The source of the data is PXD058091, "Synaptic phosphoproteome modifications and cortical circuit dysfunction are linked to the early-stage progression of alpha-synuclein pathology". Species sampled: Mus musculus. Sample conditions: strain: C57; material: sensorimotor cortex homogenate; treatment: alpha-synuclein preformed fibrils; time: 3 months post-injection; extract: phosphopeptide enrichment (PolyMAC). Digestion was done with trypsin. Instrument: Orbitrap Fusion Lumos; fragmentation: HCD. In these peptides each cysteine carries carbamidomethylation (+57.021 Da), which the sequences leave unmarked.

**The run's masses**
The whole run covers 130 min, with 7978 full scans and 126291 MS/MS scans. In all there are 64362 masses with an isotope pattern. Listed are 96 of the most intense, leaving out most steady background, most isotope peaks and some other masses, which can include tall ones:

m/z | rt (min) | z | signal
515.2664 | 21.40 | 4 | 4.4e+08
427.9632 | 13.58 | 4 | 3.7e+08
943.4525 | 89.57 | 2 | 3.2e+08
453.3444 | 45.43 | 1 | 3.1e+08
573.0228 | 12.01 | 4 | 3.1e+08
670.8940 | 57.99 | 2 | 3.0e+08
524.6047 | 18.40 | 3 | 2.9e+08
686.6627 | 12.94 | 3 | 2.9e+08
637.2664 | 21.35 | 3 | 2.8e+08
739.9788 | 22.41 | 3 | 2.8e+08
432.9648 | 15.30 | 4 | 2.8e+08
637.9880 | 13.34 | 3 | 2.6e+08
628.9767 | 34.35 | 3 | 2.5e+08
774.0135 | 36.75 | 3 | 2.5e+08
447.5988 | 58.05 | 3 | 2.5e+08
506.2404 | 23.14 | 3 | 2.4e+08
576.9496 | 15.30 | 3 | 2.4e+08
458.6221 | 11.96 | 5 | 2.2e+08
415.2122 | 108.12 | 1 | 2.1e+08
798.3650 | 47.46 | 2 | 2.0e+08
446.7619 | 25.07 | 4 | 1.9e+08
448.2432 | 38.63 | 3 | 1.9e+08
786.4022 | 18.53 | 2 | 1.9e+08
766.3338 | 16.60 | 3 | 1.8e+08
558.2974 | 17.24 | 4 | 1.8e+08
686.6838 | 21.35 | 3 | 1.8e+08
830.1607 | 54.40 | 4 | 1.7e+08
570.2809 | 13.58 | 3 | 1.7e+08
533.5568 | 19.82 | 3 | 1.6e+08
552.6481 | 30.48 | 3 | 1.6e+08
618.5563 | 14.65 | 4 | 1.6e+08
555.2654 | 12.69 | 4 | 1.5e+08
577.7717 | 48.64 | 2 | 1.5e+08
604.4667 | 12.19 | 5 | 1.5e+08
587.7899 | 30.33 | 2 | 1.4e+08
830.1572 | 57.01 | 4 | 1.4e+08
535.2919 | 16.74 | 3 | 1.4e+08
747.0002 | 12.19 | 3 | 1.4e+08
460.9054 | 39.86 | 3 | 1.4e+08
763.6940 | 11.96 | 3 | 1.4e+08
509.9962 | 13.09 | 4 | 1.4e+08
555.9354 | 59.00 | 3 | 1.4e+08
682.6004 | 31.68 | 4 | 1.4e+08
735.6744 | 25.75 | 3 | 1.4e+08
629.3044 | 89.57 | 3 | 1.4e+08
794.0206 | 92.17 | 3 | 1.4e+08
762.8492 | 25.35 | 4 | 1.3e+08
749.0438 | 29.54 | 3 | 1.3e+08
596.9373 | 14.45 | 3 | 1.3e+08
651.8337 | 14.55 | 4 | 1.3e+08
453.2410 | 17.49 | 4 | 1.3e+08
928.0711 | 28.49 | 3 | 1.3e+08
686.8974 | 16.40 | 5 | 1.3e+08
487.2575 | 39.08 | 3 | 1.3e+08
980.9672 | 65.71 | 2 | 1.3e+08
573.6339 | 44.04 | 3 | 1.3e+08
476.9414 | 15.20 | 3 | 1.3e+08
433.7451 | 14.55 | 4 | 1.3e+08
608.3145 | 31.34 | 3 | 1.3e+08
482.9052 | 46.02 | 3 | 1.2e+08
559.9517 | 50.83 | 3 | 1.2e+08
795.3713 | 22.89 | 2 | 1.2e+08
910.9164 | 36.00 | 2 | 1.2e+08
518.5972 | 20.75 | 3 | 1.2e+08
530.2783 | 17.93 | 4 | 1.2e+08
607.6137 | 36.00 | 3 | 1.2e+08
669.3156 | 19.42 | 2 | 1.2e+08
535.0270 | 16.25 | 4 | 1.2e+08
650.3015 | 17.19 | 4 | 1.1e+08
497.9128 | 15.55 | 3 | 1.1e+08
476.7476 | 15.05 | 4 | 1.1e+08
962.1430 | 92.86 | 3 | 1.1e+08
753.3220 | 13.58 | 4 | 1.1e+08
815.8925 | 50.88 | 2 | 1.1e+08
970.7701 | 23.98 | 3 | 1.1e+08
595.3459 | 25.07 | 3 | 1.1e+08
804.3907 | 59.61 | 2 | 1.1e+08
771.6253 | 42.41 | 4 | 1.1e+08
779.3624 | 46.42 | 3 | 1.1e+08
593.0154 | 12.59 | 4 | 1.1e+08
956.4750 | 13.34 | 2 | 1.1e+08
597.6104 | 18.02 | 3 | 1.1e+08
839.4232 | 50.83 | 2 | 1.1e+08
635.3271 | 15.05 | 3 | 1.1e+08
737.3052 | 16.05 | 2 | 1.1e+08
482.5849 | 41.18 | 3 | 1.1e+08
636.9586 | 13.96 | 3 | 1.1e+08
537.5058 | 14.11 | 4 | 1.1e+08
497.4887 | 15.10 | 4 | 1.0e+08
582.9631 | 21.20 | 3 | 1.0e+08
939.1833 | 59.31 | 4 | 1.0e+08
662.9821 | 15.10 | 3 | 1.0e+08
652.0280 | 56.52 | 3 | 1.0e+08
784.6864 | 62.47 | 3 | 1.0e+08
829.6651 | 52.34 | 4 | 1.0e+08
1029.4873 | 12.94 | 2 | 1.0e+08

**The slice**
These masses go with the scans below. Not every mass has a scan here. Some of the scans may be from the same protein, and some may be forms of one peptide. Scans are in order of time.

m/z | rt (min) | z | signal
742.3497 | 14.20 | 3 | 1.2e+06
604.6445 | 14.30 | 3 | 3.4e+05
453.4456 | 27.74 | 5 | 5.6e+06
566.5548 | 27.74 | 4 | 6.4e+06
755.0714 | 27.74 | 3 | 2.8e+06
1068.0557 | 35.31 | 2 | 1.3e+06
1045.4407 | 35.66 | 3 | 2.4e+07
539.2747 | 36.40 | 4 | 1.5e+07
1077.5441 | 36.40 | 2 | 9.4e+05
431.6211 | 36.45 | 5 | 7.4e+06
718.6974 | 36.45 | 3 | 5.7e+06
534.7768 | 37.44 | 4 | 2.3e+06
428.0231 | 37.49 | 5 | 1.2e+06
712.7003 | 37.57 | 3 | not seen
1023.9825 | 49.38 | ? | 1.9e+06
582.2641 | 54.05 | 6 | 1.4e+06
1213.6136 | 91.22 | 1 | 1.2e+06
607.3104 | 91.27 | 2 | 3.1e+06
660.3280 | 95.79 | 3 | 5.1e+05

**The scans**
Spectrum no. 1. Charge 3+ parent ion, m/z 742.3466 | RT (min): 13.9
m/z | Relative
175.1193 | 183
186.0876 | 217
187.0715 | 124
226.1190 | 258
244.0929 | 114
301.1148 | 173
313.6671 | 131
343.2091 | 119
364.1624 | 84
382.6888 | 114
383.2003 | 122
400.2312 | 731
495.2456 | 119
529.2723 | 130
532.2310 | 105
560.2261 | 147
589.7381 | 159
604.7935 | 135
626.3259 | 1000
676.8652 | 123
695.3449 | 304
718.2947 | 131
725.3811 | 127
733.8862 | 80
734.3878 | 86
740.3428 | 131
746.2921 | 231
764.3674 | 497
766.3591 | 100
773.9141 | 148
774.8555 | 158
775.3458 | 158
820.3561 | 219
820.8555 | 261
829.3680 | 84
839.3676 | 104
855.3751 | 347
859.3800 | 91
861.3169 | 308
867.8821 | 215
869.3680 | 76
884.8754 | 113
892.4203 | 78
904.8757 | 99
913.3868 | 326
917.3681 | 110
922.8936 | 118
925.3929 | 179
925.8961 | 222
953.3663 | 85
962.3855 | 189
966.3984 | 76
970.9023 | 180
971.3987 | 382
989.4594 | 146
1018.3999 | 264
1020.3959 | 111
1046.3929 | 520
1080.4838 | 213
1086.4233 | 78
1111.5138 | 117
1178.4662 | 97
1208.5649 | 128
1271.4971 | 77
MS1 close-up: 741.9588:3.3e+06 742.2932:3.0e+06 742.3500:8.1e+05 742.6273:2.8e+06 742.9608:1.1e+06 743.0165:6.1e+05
Labelled peaks:
b2-H2O: 226.1190
y10(2+): 604.7935
y12-H2O(2+): 695.3449
y9: 1111.5138
y10: 1208.5649
ID: KDEENDSKAPPHELTEEEK
Reliability: 0.60

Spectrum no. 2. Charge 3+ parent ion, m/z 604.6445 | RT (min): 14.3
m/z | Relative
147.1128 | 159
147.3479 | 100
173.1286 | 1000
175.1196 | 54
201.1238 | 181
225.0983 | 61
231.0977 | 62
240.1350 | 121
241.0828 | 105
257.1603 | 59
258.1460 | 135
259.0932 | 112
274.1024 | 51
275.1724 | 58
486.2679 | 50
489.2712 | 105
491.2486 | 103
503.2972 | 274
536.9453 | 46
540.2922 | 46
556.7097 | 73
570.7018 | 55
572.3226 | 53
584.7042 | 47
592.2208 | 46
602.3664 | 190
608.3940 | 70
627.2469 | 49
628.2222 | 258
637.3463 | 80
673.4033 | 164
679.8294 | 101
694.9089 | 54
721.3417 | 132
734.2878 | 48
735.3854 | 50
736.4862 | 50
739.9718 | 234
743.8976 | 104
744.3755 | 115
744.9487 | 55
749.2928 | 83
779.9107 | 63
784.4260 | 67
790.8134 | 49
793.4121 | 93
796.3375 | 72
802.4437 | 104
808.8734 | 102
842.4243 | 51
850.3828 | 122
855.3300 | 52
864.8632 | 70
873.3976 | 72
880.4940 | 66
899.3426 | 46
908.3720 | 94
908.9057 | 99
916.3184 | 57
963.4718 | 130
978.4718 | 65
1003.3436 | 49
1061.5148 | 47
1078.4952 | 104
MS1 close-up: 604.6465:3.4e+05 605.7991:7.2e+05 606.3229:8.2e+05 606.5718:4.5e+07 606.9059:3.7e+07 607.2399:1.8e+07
Labelled peaks:
y1: 175.1196
y5(2+): 257.1603
y7: 793.4121
y19(2+): 842.4243
y10-H3PO4: 880.4940
y10: 978.4718
ID: AGPGPAVAAAAAGGS(ph)LVPAAR
Reliability: 0.35
Other contenders: TGSYGALAEISASKEAQK via the M+1 peak - 0.05

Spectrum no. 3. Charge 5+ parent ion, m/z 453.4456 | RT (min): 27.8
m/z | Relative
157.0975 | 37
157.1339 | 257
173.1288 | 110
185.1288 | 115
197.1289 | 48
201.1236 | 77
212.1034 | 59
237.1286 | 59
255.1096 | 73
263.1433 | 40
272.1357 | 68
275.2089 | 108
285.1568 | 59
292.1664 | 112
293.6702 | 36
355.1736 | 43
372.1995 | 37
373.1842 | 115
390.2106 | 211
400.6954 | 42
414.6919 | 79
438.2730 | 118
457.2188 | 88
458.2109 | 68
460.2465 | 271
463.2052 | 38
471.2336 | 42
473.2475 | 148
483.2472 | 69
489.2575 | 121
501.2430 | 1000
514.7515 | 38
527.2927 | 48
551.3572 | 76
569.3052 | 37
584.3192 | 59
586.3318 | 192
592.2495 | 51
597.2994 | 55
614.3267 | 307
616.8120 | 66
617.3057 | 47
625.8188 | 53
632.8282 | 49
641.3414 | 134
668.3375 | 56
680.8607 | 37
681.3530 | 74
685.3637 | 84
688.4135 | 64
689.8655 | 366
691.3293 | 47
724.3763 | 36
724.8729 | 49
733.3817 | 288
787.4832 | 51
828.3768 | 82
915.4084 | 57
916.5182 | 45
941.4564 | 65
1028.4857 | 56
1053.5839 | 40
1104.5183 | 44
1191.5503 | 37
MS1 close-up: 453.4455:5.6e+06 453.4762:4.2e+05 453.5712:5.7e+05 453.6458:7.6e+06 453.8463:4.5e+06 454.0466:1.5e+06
Labelled peaks:
internal IA-CO: 157.1339
internal LS-CO: 173.1288
internal IA: 185.1288
internal LS: 201.1236
internal PN: 212.1034
b2-NH3: 255.1096
b2: 272.1357
y2: 275.2089
internal YK: 292.1664
b3-H2O: 355.1736
b3: 373.1842
y3: 438.2730
y11(3+): 460.2465
internal PNNH: 463.2052
a4: 473.2475
y12(3+): 489.2575
b4: 501.2430
y8(2+): 527.2927
y4: 551.3572
y9(2+): 584.3192
a5: 586.3318
internal PNNHE: 592.2495
b5-NH3: 597.2994
b5: 614.3267
y10-NH3(2+): 632.8282
y10(2+): 641.3414
b6-NH3: 668.3375
y11-H2O(2+): 680.8607
y11-NH3(2+): 681.3530
b6: 685.3637
y5: 688.4135
y11(2+): 689.8655
y12-H2O(2+): 724.3763
y12-NH3(2+): 724.8729
y12(2+): 733.3817
y6: 787.4832
y7: 916.5182
y8: 1053.5839
ID: DRTQIALSPNNHEVHIYKK
Reliability: 0.99

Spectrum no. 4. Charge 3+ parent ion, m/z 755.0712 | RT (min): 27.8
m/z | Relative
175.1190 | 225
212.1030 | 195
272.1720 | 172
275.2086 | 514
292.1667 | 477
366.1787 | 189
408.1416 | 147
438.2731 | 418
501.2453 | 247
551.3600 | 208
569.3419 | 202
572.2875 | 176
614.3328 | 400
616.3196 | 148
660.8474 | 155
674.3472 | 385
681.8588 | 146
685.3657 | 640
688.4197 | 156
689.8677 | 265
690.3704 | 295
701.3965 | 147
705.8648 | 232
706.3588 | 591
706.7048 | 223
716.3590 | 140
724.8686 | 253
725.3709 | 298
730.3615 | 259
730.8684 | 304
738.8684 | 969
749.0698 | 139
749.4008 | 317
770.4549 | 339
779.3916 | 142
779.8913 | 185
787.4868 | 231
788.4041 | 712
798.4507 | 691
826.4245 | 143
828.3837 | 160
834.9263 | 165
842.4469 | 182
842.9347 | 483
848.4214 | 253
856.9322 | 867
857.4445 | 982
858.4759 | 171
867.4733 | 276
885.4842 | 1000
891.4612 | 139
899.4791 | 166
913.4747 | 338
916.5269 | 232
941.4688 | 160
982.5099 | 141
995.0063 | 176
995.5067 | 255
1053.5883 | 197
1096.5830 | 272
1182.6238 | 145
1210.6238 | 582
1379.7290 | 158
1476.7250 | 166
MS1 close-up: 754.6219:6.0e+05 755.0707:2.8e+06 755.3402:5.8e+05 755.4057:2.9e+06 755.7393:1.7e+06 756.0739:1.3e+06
Same neutral mass as scan 3, in a different charge state and at about the same time. Recurring here: scan 3's y2, y3, y4, y5, y6, y7, y8 and y11(2+).
Labelled peaks:
internal PN: 212.1030
y2: 275.2086
internal YK: 292.1667
internal HEV: 366.1787
y3: 438.2731
b4: 501.2453
y4: 551.3600
b5: 614.3328
b12(2+): 674.3472
b6: 685.3657
y5: 688.4197
y11(2+): 689.8677
y11(2+) isotope: 690.3704
y12-NH3(2+): 724.8686
y12-NH3(2+) isotope: 725.3709
b13-NH3(2+): 730.3615
b13-NH3(2+) isotope: 730.8684
b13(2+): 738.8684
precursor-H2O(3+): 749.0698
precursor-NH3(3+): 749.4008
y6-NH3: 770.4549
b14-H2O(2+): 779.3916
b14-NH3(2+): 779.8913
y6: 787.4868
b14(2+): 788.4041
b7: 798.4507
b15-NH3(2+): 848.4214
b15(2+): 856.9322
b8-H2O: 867.4733
b8: 885.4842
b16(2+): 913.4747
y7: 916.5269
b17(2+): 995.0063
b17(2+) isotope: 995.5067
y8: 1053.5883
b10: 1096.5830
a11: 1182.6238
b11: 1210.6238
b13: 1476.7250
ID: DRTQIALSPNNHEVHIYKK
Reliability: 0.99

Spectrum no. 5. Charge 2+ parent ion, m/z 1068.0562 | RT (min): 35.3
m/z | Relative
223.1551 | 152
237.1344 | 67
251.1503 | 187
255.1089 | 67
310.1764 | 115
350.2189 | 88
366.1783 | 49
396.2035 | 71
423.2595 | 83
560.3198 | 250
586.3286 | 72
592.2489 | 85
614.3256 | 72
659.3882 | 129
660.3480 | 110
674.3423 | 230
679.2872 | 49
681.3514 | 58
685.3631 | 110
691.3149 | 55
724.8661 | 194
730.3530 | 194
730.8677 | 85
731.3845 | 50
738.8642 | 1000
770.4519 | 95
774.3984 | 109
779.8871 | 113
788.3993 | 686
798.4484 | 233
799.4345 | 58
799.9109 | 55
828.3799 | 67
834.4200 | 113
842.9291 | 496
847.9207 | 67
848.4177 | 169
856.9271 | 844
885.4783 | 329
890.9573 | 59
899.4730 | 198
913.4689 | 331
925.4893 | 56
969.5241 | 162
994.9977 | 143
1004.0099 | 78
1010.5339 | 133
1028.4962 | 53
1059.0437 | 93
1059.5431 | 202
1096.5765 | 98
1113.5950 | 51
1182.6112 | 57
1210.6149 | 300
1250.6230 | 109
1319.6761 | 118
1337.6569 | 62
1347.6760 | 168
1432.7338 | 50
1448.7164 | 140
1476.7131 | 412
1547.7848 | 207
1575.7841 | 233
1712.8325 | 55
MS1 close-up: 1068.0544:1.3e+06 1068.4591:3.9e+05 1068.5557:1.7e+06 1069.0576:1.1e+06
Against scan 3, this peptide measures about 128.09 Da lighter. The peaks in common include that scan's b5 and b6. Moved by the same mass: that scan's y3 to 310.1764 (y2 here), y4 to 423.2595 (y3 here), y5 to 560.3198 (y4 here), y6 to 659.3882 (y5 here), y8 to 925.4893 (y7 here).
Labelled peaks:
internal HI-CO: 223.1551
internal VH: 237.1344
internal HI: 251.1503
b2-NH3: 255.1089
y2: 310.1764
internal VHI: 350.2189
internal HEV: 366.1783
y3: 423.2595
y4: 560.3198
a5: 586.3286
internal PNNHE: 592.2489
b5: 614.3256
y5: 659.3882
b12(2+): 674.3423
b6: 685.3631
internal PNNHEV: 691.3149
b13-NH3(2+): 730.3530
b13(2+): 738.8642
a7: 770.4519
b14-NH3(2+): 779.8871
b14(2+): 788.3993
b7: 798.4484
b15-H2O(2+): 847.9207
b15-NH3(2+): 848.4177
b15(2+): 856.9271
b8: 885.4783
b16(2+): 913.4689
y7: 925.4893
b17(2+): 994.9977
y17(2+): 1010.5339
precursor-H2O(2+): 1059.0437
precursor-NH3(2+): 1059.5431
b10: 1096.5765
b11: 1210.6149
y10: 1250.6230
a12: 1319.6761
y11: 1337.6569
b12: 1347.6760
y12-H2O: 1432.7338
a13: 1448.7164
b13: 1476.7131
a14: 1547.7848
b14: 1575.7841
b15: 1712.8325
ID: DRTQIALSPNNHEVHIYK
Reliability: 0.99

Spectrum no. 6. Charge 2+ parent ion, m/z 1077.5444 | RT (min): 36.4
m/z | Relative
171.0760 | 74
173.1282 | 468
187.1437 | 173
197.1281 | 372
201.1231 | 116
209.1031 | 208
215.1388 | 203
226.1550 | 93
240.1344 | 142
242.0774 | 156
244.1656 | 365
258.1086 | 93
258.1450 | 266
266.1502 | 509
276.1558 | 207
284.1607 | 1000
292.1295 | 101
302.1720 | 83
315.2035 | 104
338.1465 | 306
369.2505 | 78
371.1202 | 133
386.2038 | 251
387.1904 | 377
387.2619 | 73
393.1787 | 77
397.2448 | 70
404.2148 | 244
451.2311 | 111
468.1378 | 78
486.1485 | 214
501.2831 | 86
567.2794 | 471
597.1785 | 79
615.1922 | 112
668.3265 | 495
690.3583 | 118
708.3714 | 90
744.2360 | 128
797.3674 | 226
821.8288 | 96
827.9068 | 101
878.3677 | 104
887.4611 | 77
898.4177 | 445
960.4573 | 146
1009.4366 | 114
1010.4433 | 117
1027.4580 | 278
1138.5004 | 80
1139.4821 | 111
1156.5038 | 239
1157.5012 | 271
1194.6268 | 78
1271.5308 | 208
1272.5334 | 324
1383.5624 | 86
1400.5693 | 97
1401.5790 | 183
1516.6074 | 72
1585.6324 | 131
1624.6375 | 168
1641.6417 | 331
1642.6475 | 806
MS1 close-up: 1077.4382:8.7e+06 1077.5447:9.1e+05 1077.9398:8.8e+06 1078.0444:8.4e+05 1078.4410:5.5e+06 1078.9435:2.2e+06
Labelled peaks:
b2: 209.1031
y2-H2O: 226.1550
y2: 244.1656
y3: 315.2035
b3: 338.1465
b4: 451.2311
y4: 501.2831
b6-H2O: 690.3583
b6: 708.3714
y8: 887.4611
b8: 960.4573
y11: 1194.6268
ID: AHELKEHN(deam)GHITGIDWAPK
Reliability: 0.90

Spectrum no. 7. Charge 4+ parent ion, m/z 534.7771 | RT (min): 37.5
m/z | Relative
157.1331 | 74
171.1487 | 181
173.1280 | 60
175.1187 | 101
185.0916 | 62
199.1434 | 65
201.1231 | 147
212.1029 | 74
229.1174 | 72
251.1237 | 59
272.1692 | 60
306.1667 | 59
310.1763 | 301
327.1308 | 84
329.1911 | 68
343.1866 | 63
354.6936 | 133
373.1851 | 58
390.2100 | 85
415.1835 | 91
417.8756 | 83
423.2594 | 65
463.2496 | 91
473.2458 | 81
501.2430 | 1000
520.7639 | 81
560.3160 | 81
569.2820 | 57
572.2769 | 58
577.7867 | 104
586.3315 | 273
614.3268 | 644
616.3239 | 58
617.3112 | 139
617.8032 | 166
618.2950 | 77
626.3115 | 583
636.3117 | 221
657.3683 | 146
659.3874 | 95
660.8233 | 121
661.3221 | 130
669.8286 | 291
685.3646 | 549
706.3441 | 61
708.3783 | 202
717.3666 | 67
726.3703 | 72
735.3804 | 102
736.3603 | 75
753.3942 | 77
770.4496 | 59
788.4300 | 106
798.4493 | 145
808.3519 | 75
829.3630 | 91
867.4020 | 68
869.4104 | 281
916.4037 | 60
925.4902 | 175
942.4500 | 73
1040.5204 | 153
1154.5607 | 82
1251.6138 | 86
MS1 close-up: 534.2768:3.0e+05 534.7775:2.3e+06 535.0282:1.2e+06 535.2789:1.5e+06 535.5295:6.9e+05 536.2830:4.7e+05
Compared with scan 5, this peptide measures about 0.98 Da heavier. Shared peaks include that scan's b5, b6, b7, y2, y3, y4, y5 and y7. Moved by the same mass: that scan's y10 to 1251.6138.
Labelled peaks:
internal LS-CO: 173.1280
internal SP: 185.0916
internal LS: 201.1231
internal PN: 212.1029
internal EV: 229.1174
b4(2+): 251.1237
y2: 310.1763
internal PNN(deam): 327.1308
b6(2+): 343.1866
b3: 373.1851
y10(3+): 417.8756
y3: 423.2594
y7(2+): 463.2496
a4: 473.2458
b4: 501.2430
y8(2+): 520.7639
y4: 560.3160
y9(2+): 577.7867
a5: 586.3315
b5: 614.3268
y10-H2O(2+): 617.3112
y10-NH3(2+): 617.8032
y10(2+): 626.3115
a6: 657.3683
y5: 659.3874
y11-H2O(2+): 660.8233
y11-H2O(2+) isotope: 661.3221
y11(2+): 669.8286
b6: 685.3646
y12-H2O(2+): 717.3666
y12(2+): 726.3703
a7: 770.4496
y6: 788.4300
b7: 798.4493
y7: 925.4902
y8: 1040.5204
y9: 1154.5607
y10: 1251.6138
ID: DRTQIALSPNN(deam)HEVHIYK
Reliability: 0.95

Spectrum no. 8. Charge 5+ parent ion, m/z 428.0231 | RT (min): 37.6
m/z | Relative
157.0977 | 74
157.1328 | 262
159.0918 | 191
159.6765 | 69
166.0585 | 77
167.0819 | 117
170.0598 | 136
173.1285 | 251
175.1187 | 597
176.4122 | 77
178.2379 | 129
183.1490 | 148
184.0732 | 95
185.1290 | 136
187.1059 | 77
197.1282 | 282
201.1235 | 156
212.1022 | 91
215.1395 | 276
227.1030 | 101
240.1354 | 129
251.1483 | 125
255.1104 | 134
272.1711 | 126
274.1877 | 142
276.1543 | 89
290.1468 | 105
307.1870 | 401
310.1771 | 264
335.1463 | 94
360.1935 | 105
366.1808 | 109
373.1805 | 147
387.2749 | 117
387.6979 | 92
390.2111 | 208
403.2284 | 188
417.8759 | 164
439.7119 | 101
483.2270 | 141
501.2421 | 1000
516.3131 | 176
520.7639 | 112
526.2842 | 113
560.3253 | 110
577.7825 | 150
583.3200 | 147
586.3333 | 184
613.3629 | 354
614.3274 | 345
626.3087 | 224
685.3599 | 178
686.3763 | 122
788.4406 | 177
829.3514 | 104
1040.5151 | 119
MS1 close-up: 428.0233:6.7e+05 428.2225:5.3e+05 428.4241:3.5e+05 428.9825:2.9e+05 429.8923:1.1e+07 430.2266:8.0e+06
The same neutral mass as scan 7, in a different charge state and at about the same time. The peaks in common include scan 7's y2, y4, y6, y8, y8(2+), y9(2+), y10(2+) and y10(3+).
Labelled peaks:
b2-NH3: 255.1104
y2: 310.1771
internal HEV: 366.1808
b3: 373.1805
y10(3+): 417.8759
b4-H2O: 483.2270
b4: 501.2421
y8(2+): 520.7639
y4: 560.3253
y9(2+): 577.7825
a5: 586.3333
b5: 614.3274
y10(2+): 626.3087
b6: 685.3599
y6: 788.4406
y8: 1040.5151
ID: DRTQIALSPNN(deam)HEVHIYK
Reliability: 0.95

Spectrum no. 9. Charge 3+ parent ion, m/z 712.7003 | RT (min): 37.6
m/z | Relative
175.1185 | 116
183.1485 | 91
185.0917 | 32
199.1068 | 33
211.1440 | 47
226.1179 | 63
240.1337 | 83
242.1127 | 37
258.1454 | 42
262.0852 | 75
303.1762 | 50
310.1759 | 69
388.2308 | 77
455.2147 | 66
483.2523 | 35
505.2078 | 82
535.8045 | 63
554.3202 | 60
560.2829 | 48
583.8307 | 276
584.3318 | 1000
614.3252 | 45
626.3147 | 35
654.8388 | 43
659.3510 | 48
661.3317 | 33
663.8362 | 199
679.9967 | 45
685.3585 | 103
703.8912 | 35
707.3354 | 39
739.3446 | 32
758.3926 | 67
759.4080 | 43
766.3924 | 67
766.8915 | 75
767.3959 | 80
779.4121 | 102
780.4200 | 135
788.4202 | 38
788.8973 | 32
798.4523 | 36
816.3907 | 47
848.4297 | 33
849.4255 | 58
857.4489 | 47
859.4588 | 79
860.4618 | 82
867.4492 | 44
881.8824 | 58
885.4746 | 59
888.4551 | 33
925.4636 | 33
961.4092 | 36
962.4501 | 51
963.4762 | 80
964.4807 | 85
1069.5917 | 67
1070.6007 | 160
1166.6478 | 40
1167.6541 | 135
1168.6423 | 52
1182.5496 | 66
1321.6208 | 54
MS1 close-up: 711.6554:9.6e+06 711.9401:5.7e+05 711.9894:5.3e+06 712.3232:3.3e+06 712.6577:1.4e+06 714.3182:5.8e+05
Labelled peaks:
y2: 310.1759
b9-NH3(2+): 483.2523
b5: 614.3252
y10(2+): 626.3147
b6: 685.3585
b13(2+): 739.3446
y6: 788.4202
b14(2+): 788.8973
b7: 798.4523
b15-H2O(2+): 848.4297
b8: 885.4746
y11-NH3: 1321.6208
ID: DRTQIALSPN(deam)NHEVHIYK
Reliability: 0.40
Other contenders: DRTQIALSPNN(deam)HEVHIYK - 0.30

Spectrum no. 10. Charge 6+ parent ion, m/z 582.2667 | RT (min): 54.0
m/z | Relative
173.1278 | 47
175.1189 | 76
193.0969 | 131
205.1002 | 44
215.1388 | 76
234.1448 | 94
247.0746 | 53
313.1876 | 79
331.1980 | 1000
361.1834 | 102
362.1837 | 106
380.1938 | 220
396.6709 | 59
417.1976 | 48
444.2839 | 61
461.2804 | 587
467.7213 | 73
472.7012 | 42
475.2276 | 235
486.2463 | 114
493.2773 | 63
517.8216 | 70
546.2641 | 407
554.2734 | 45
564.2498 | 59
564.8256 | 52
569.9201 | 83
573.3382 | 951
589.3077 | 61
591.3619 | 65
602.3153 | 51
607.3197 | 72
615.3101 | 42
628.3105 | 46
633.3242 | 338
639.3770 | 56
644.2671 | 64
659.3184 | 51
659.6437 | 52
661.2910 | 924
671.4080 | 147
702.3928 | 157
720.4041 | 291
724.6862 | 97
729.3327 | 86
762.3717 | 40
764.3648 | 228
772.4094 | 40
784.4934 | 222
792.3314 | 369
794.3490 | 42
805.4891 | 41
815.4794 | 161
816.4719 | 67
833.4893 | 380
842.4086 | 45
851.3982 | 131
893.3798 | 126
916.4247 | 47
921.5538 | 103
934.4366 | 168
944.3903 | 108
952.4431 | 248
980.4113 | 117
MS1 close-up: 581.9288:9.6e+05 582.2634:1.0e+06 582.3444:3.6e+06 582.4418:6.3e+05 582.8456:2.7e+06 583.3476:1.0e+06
Labelled peaks:
y2: 234.1448
y3-H2O: 313.1876
y3: 331.1980
internal ESLS: 417.1976
y4: 444.2839
y6: 671.4080
y7: 784.4934
y15-H2O(2+): 842.4086
b18(2+): 893.3798
y17(2+): 952.4431
ID: VESLSDGSSHMAGDLPSDEDEGEDDKLNILPSK via the M+2 peak
Reliability: 0.60

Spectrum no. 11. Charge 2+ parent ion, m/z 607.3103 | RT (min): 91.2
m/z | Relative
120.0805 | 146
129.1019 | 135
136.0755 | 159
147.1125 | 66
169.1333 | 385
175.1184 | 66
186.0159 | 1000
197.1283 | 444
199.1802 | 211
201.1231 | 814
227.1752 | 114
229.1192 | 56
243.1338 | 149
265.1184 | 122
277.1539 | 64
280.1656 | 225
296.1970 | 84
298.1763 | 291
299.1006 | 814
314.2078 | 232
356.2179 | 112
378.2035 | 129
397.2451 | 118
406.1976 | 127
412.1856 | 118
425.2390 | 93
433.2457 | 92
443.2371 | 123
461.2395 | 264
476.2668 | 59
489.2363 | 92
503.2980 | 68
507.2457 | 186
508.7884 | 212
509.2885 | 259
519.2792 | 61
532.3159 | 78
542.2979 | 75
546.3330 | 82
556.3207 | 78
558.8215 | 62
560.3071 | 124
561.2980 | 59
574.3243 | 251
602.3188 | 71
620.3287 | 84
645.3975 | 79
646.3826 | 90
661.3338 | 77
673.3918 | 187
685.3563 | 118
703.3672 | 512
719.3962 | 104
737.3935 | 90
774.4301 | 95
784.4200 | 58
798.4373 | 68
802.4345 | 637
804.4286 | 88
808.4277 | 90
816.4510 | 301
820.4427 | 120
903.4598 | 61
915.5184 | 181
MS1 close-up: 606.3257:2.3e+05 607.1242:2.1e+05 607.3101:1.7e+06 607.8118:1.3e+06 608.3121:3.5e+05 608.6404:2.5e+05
Labelled peaks:
Y immonium: 136.0755
a2: 169.1333
y1: 186.0159
b2: 197.1283
internal LL-CO: 199.1802
y2-H3PO4: 201.1231
internal LL: 227.1752
internal LE: 243.1338
internal TY: 265.1184
internal YL: 277.1539
internal PVT-H2O: 280.1656
b3: 296.1970
internal PVT: 298.1763
y2: 299.1006
y3-H3PO4: 314.2078
internal LEL: 356.2179
internal TYL: 378.2035
b4: 397.2451
internal YLE: 406.1976
y3: 412.1856
internal PVTY: 461.2395
internal TYLE: 507.2457
internal YLEL: 519.2792
a5: 532.3159
b5-H2O: 542.2979
b5: 560.3071
internal PVTYL: 574.3243
a6: 645.3975
b6: 673.3918
internal PVTYLE: 703.3672
y6-H3PO4: 719.3962
b7-H2O: 784.4200
b7: 802.4345
y7-H3PO4: 820.4427
b8: 915.5184
ID: VPVTYLELLS(ph)
Reliability: 0.99

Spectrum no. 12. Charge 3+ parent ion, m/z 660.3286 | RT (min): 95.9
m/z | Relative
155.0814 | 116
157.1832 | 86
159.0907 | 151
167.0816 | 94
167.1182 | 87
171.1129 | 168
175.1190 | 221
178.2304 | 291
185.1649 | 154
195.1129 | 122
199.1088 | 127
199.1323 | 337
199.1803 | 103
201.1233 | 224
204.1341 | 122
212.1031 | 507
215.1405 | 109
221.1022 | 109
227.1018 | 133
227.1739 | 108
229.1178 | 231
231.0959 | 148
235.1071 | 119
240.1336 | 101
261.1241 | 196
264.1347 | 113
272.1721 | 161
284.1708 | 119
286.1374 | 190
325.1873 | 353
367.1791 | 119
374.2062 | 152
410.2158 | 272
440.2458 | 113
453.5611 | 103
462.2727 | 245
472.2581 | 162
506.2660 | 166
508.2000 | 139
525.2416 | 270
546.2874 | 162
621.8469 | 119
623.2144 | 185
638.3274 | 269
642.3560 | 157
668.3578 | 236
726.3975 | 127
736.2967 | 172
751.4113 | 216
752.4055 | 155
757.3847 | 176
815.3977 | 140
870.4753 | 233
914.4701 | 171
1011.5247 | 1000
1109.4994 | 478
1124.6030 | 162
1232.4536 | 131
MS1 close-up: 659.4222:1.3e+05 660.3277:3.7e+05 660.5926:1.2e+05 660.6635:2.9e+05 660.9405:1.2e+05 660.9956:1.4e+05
Labelled peaks:
b2: 171.1129
internal LI-CO: 199.1803
internal LD-CO: 201.1233
internal PN: 212.1031
internal LI: 227.1739
internal LD: 229.1178
internal PY: 261.1241
y2: 284.1708
internal GLD: 286.1374
internal PNL: 325.1873
internal LPY: 374.2062
y4-H3PO4: 410.2158
y9-H3PO4(2+): 506.2660
y4: 508.2000
y5-H3PO4: 525.2416
b5: 546.2874
y5: 623.2144
y6-H3PO4: 638.3274
y12-H3PO4(2+): 668.3578
y6: 736.2967
y7-H3PO4: 751.4113
b7: 757.3847
b8: 870.4753
y8-H3PO4: 914.4701
y9-H3PO4: 1011.5247
y9: 1109.4994
y10-H3PO4: 1124.6030
ID: LGLDFPNLPYLIDGS(ph)HK
Reliability: 0.99

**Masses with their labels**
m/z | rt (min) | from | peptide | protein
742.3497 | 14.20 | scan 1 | KDEENDSKAPPHELTEEEK (uncertain) | Dync1i2, if the peptide is right
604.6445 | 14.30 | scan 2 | AGPGPAVAAAAAGGS(ph)LVPAAR (only a guess) | Ube2ql1, if the peptide is right
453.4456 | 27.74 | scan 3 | DRTQIALSPNNHEVHIYKK | Arpc1a
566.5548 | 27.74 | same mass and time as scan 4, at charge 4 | DRTQIALSPNNHEVHIYKK | Arpc1a
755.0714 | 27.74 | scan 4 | DRTQIALSPNNHEVHIYKK | Arpc1a
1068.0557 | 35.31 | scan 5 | DRTQIALSPNNHEVHIYK | Arpc1a
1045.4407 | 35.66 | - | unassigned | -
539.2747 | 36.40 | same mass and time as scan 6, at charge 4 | AHELKEHN(deam)GHITGIDWAPK | Arpc1a
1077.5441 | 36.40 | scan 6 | AHELKEHN(deam)GHITGIDWAPK | Arpc1a
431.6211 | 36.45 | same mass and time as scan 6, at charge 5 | AHELKEHN(deam)GHITGIDWAPK | Arpc1a
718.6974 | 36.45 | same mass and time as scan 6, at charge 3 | AHELKEHN(deam)GHITGIDWAPK | Arpc1a
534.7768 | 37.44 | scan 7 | DRTQIALSPNN(deam)HEVHIYK | Arpc1a
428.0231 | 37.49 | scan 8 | DRTQIALSPNN(deam)HEVHIYK | Arpc1a
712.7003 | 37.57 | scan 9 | DRTQIALSPN(deam)NHEVHIYK (only a guess) | Arpc1a, if the peptide is right
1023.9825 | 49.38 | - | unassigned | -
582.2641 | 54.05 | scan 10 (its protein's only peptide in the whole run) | VESLSDGSSHMAGDLPSDEDEGEDDKLNILPSK via the M+2 peak (uncertain) | Zbtb18, if the peptide is right (rests on one peptide)
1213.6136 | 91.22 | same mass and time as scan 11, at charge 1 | VPVTYLELLS(ph) | Sh3glb2
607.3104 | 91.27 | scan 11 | VPVTYLELLS(ph) | Sh3glb2
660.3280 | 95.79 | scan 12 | LGLDFPNLPYLIDGS(ph)HK | Gstm1 (or a close relative)

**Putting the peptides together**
- Scans 3, 4, 5, 6, 7 and 8: 3 peptides of Actin-related protein 2/3 complex subunit 1A (Arpc1a, Q9R0Q6). These scans cover residues 19-37 and 45-63 of its 370 residues. Scan 9 may belong here too.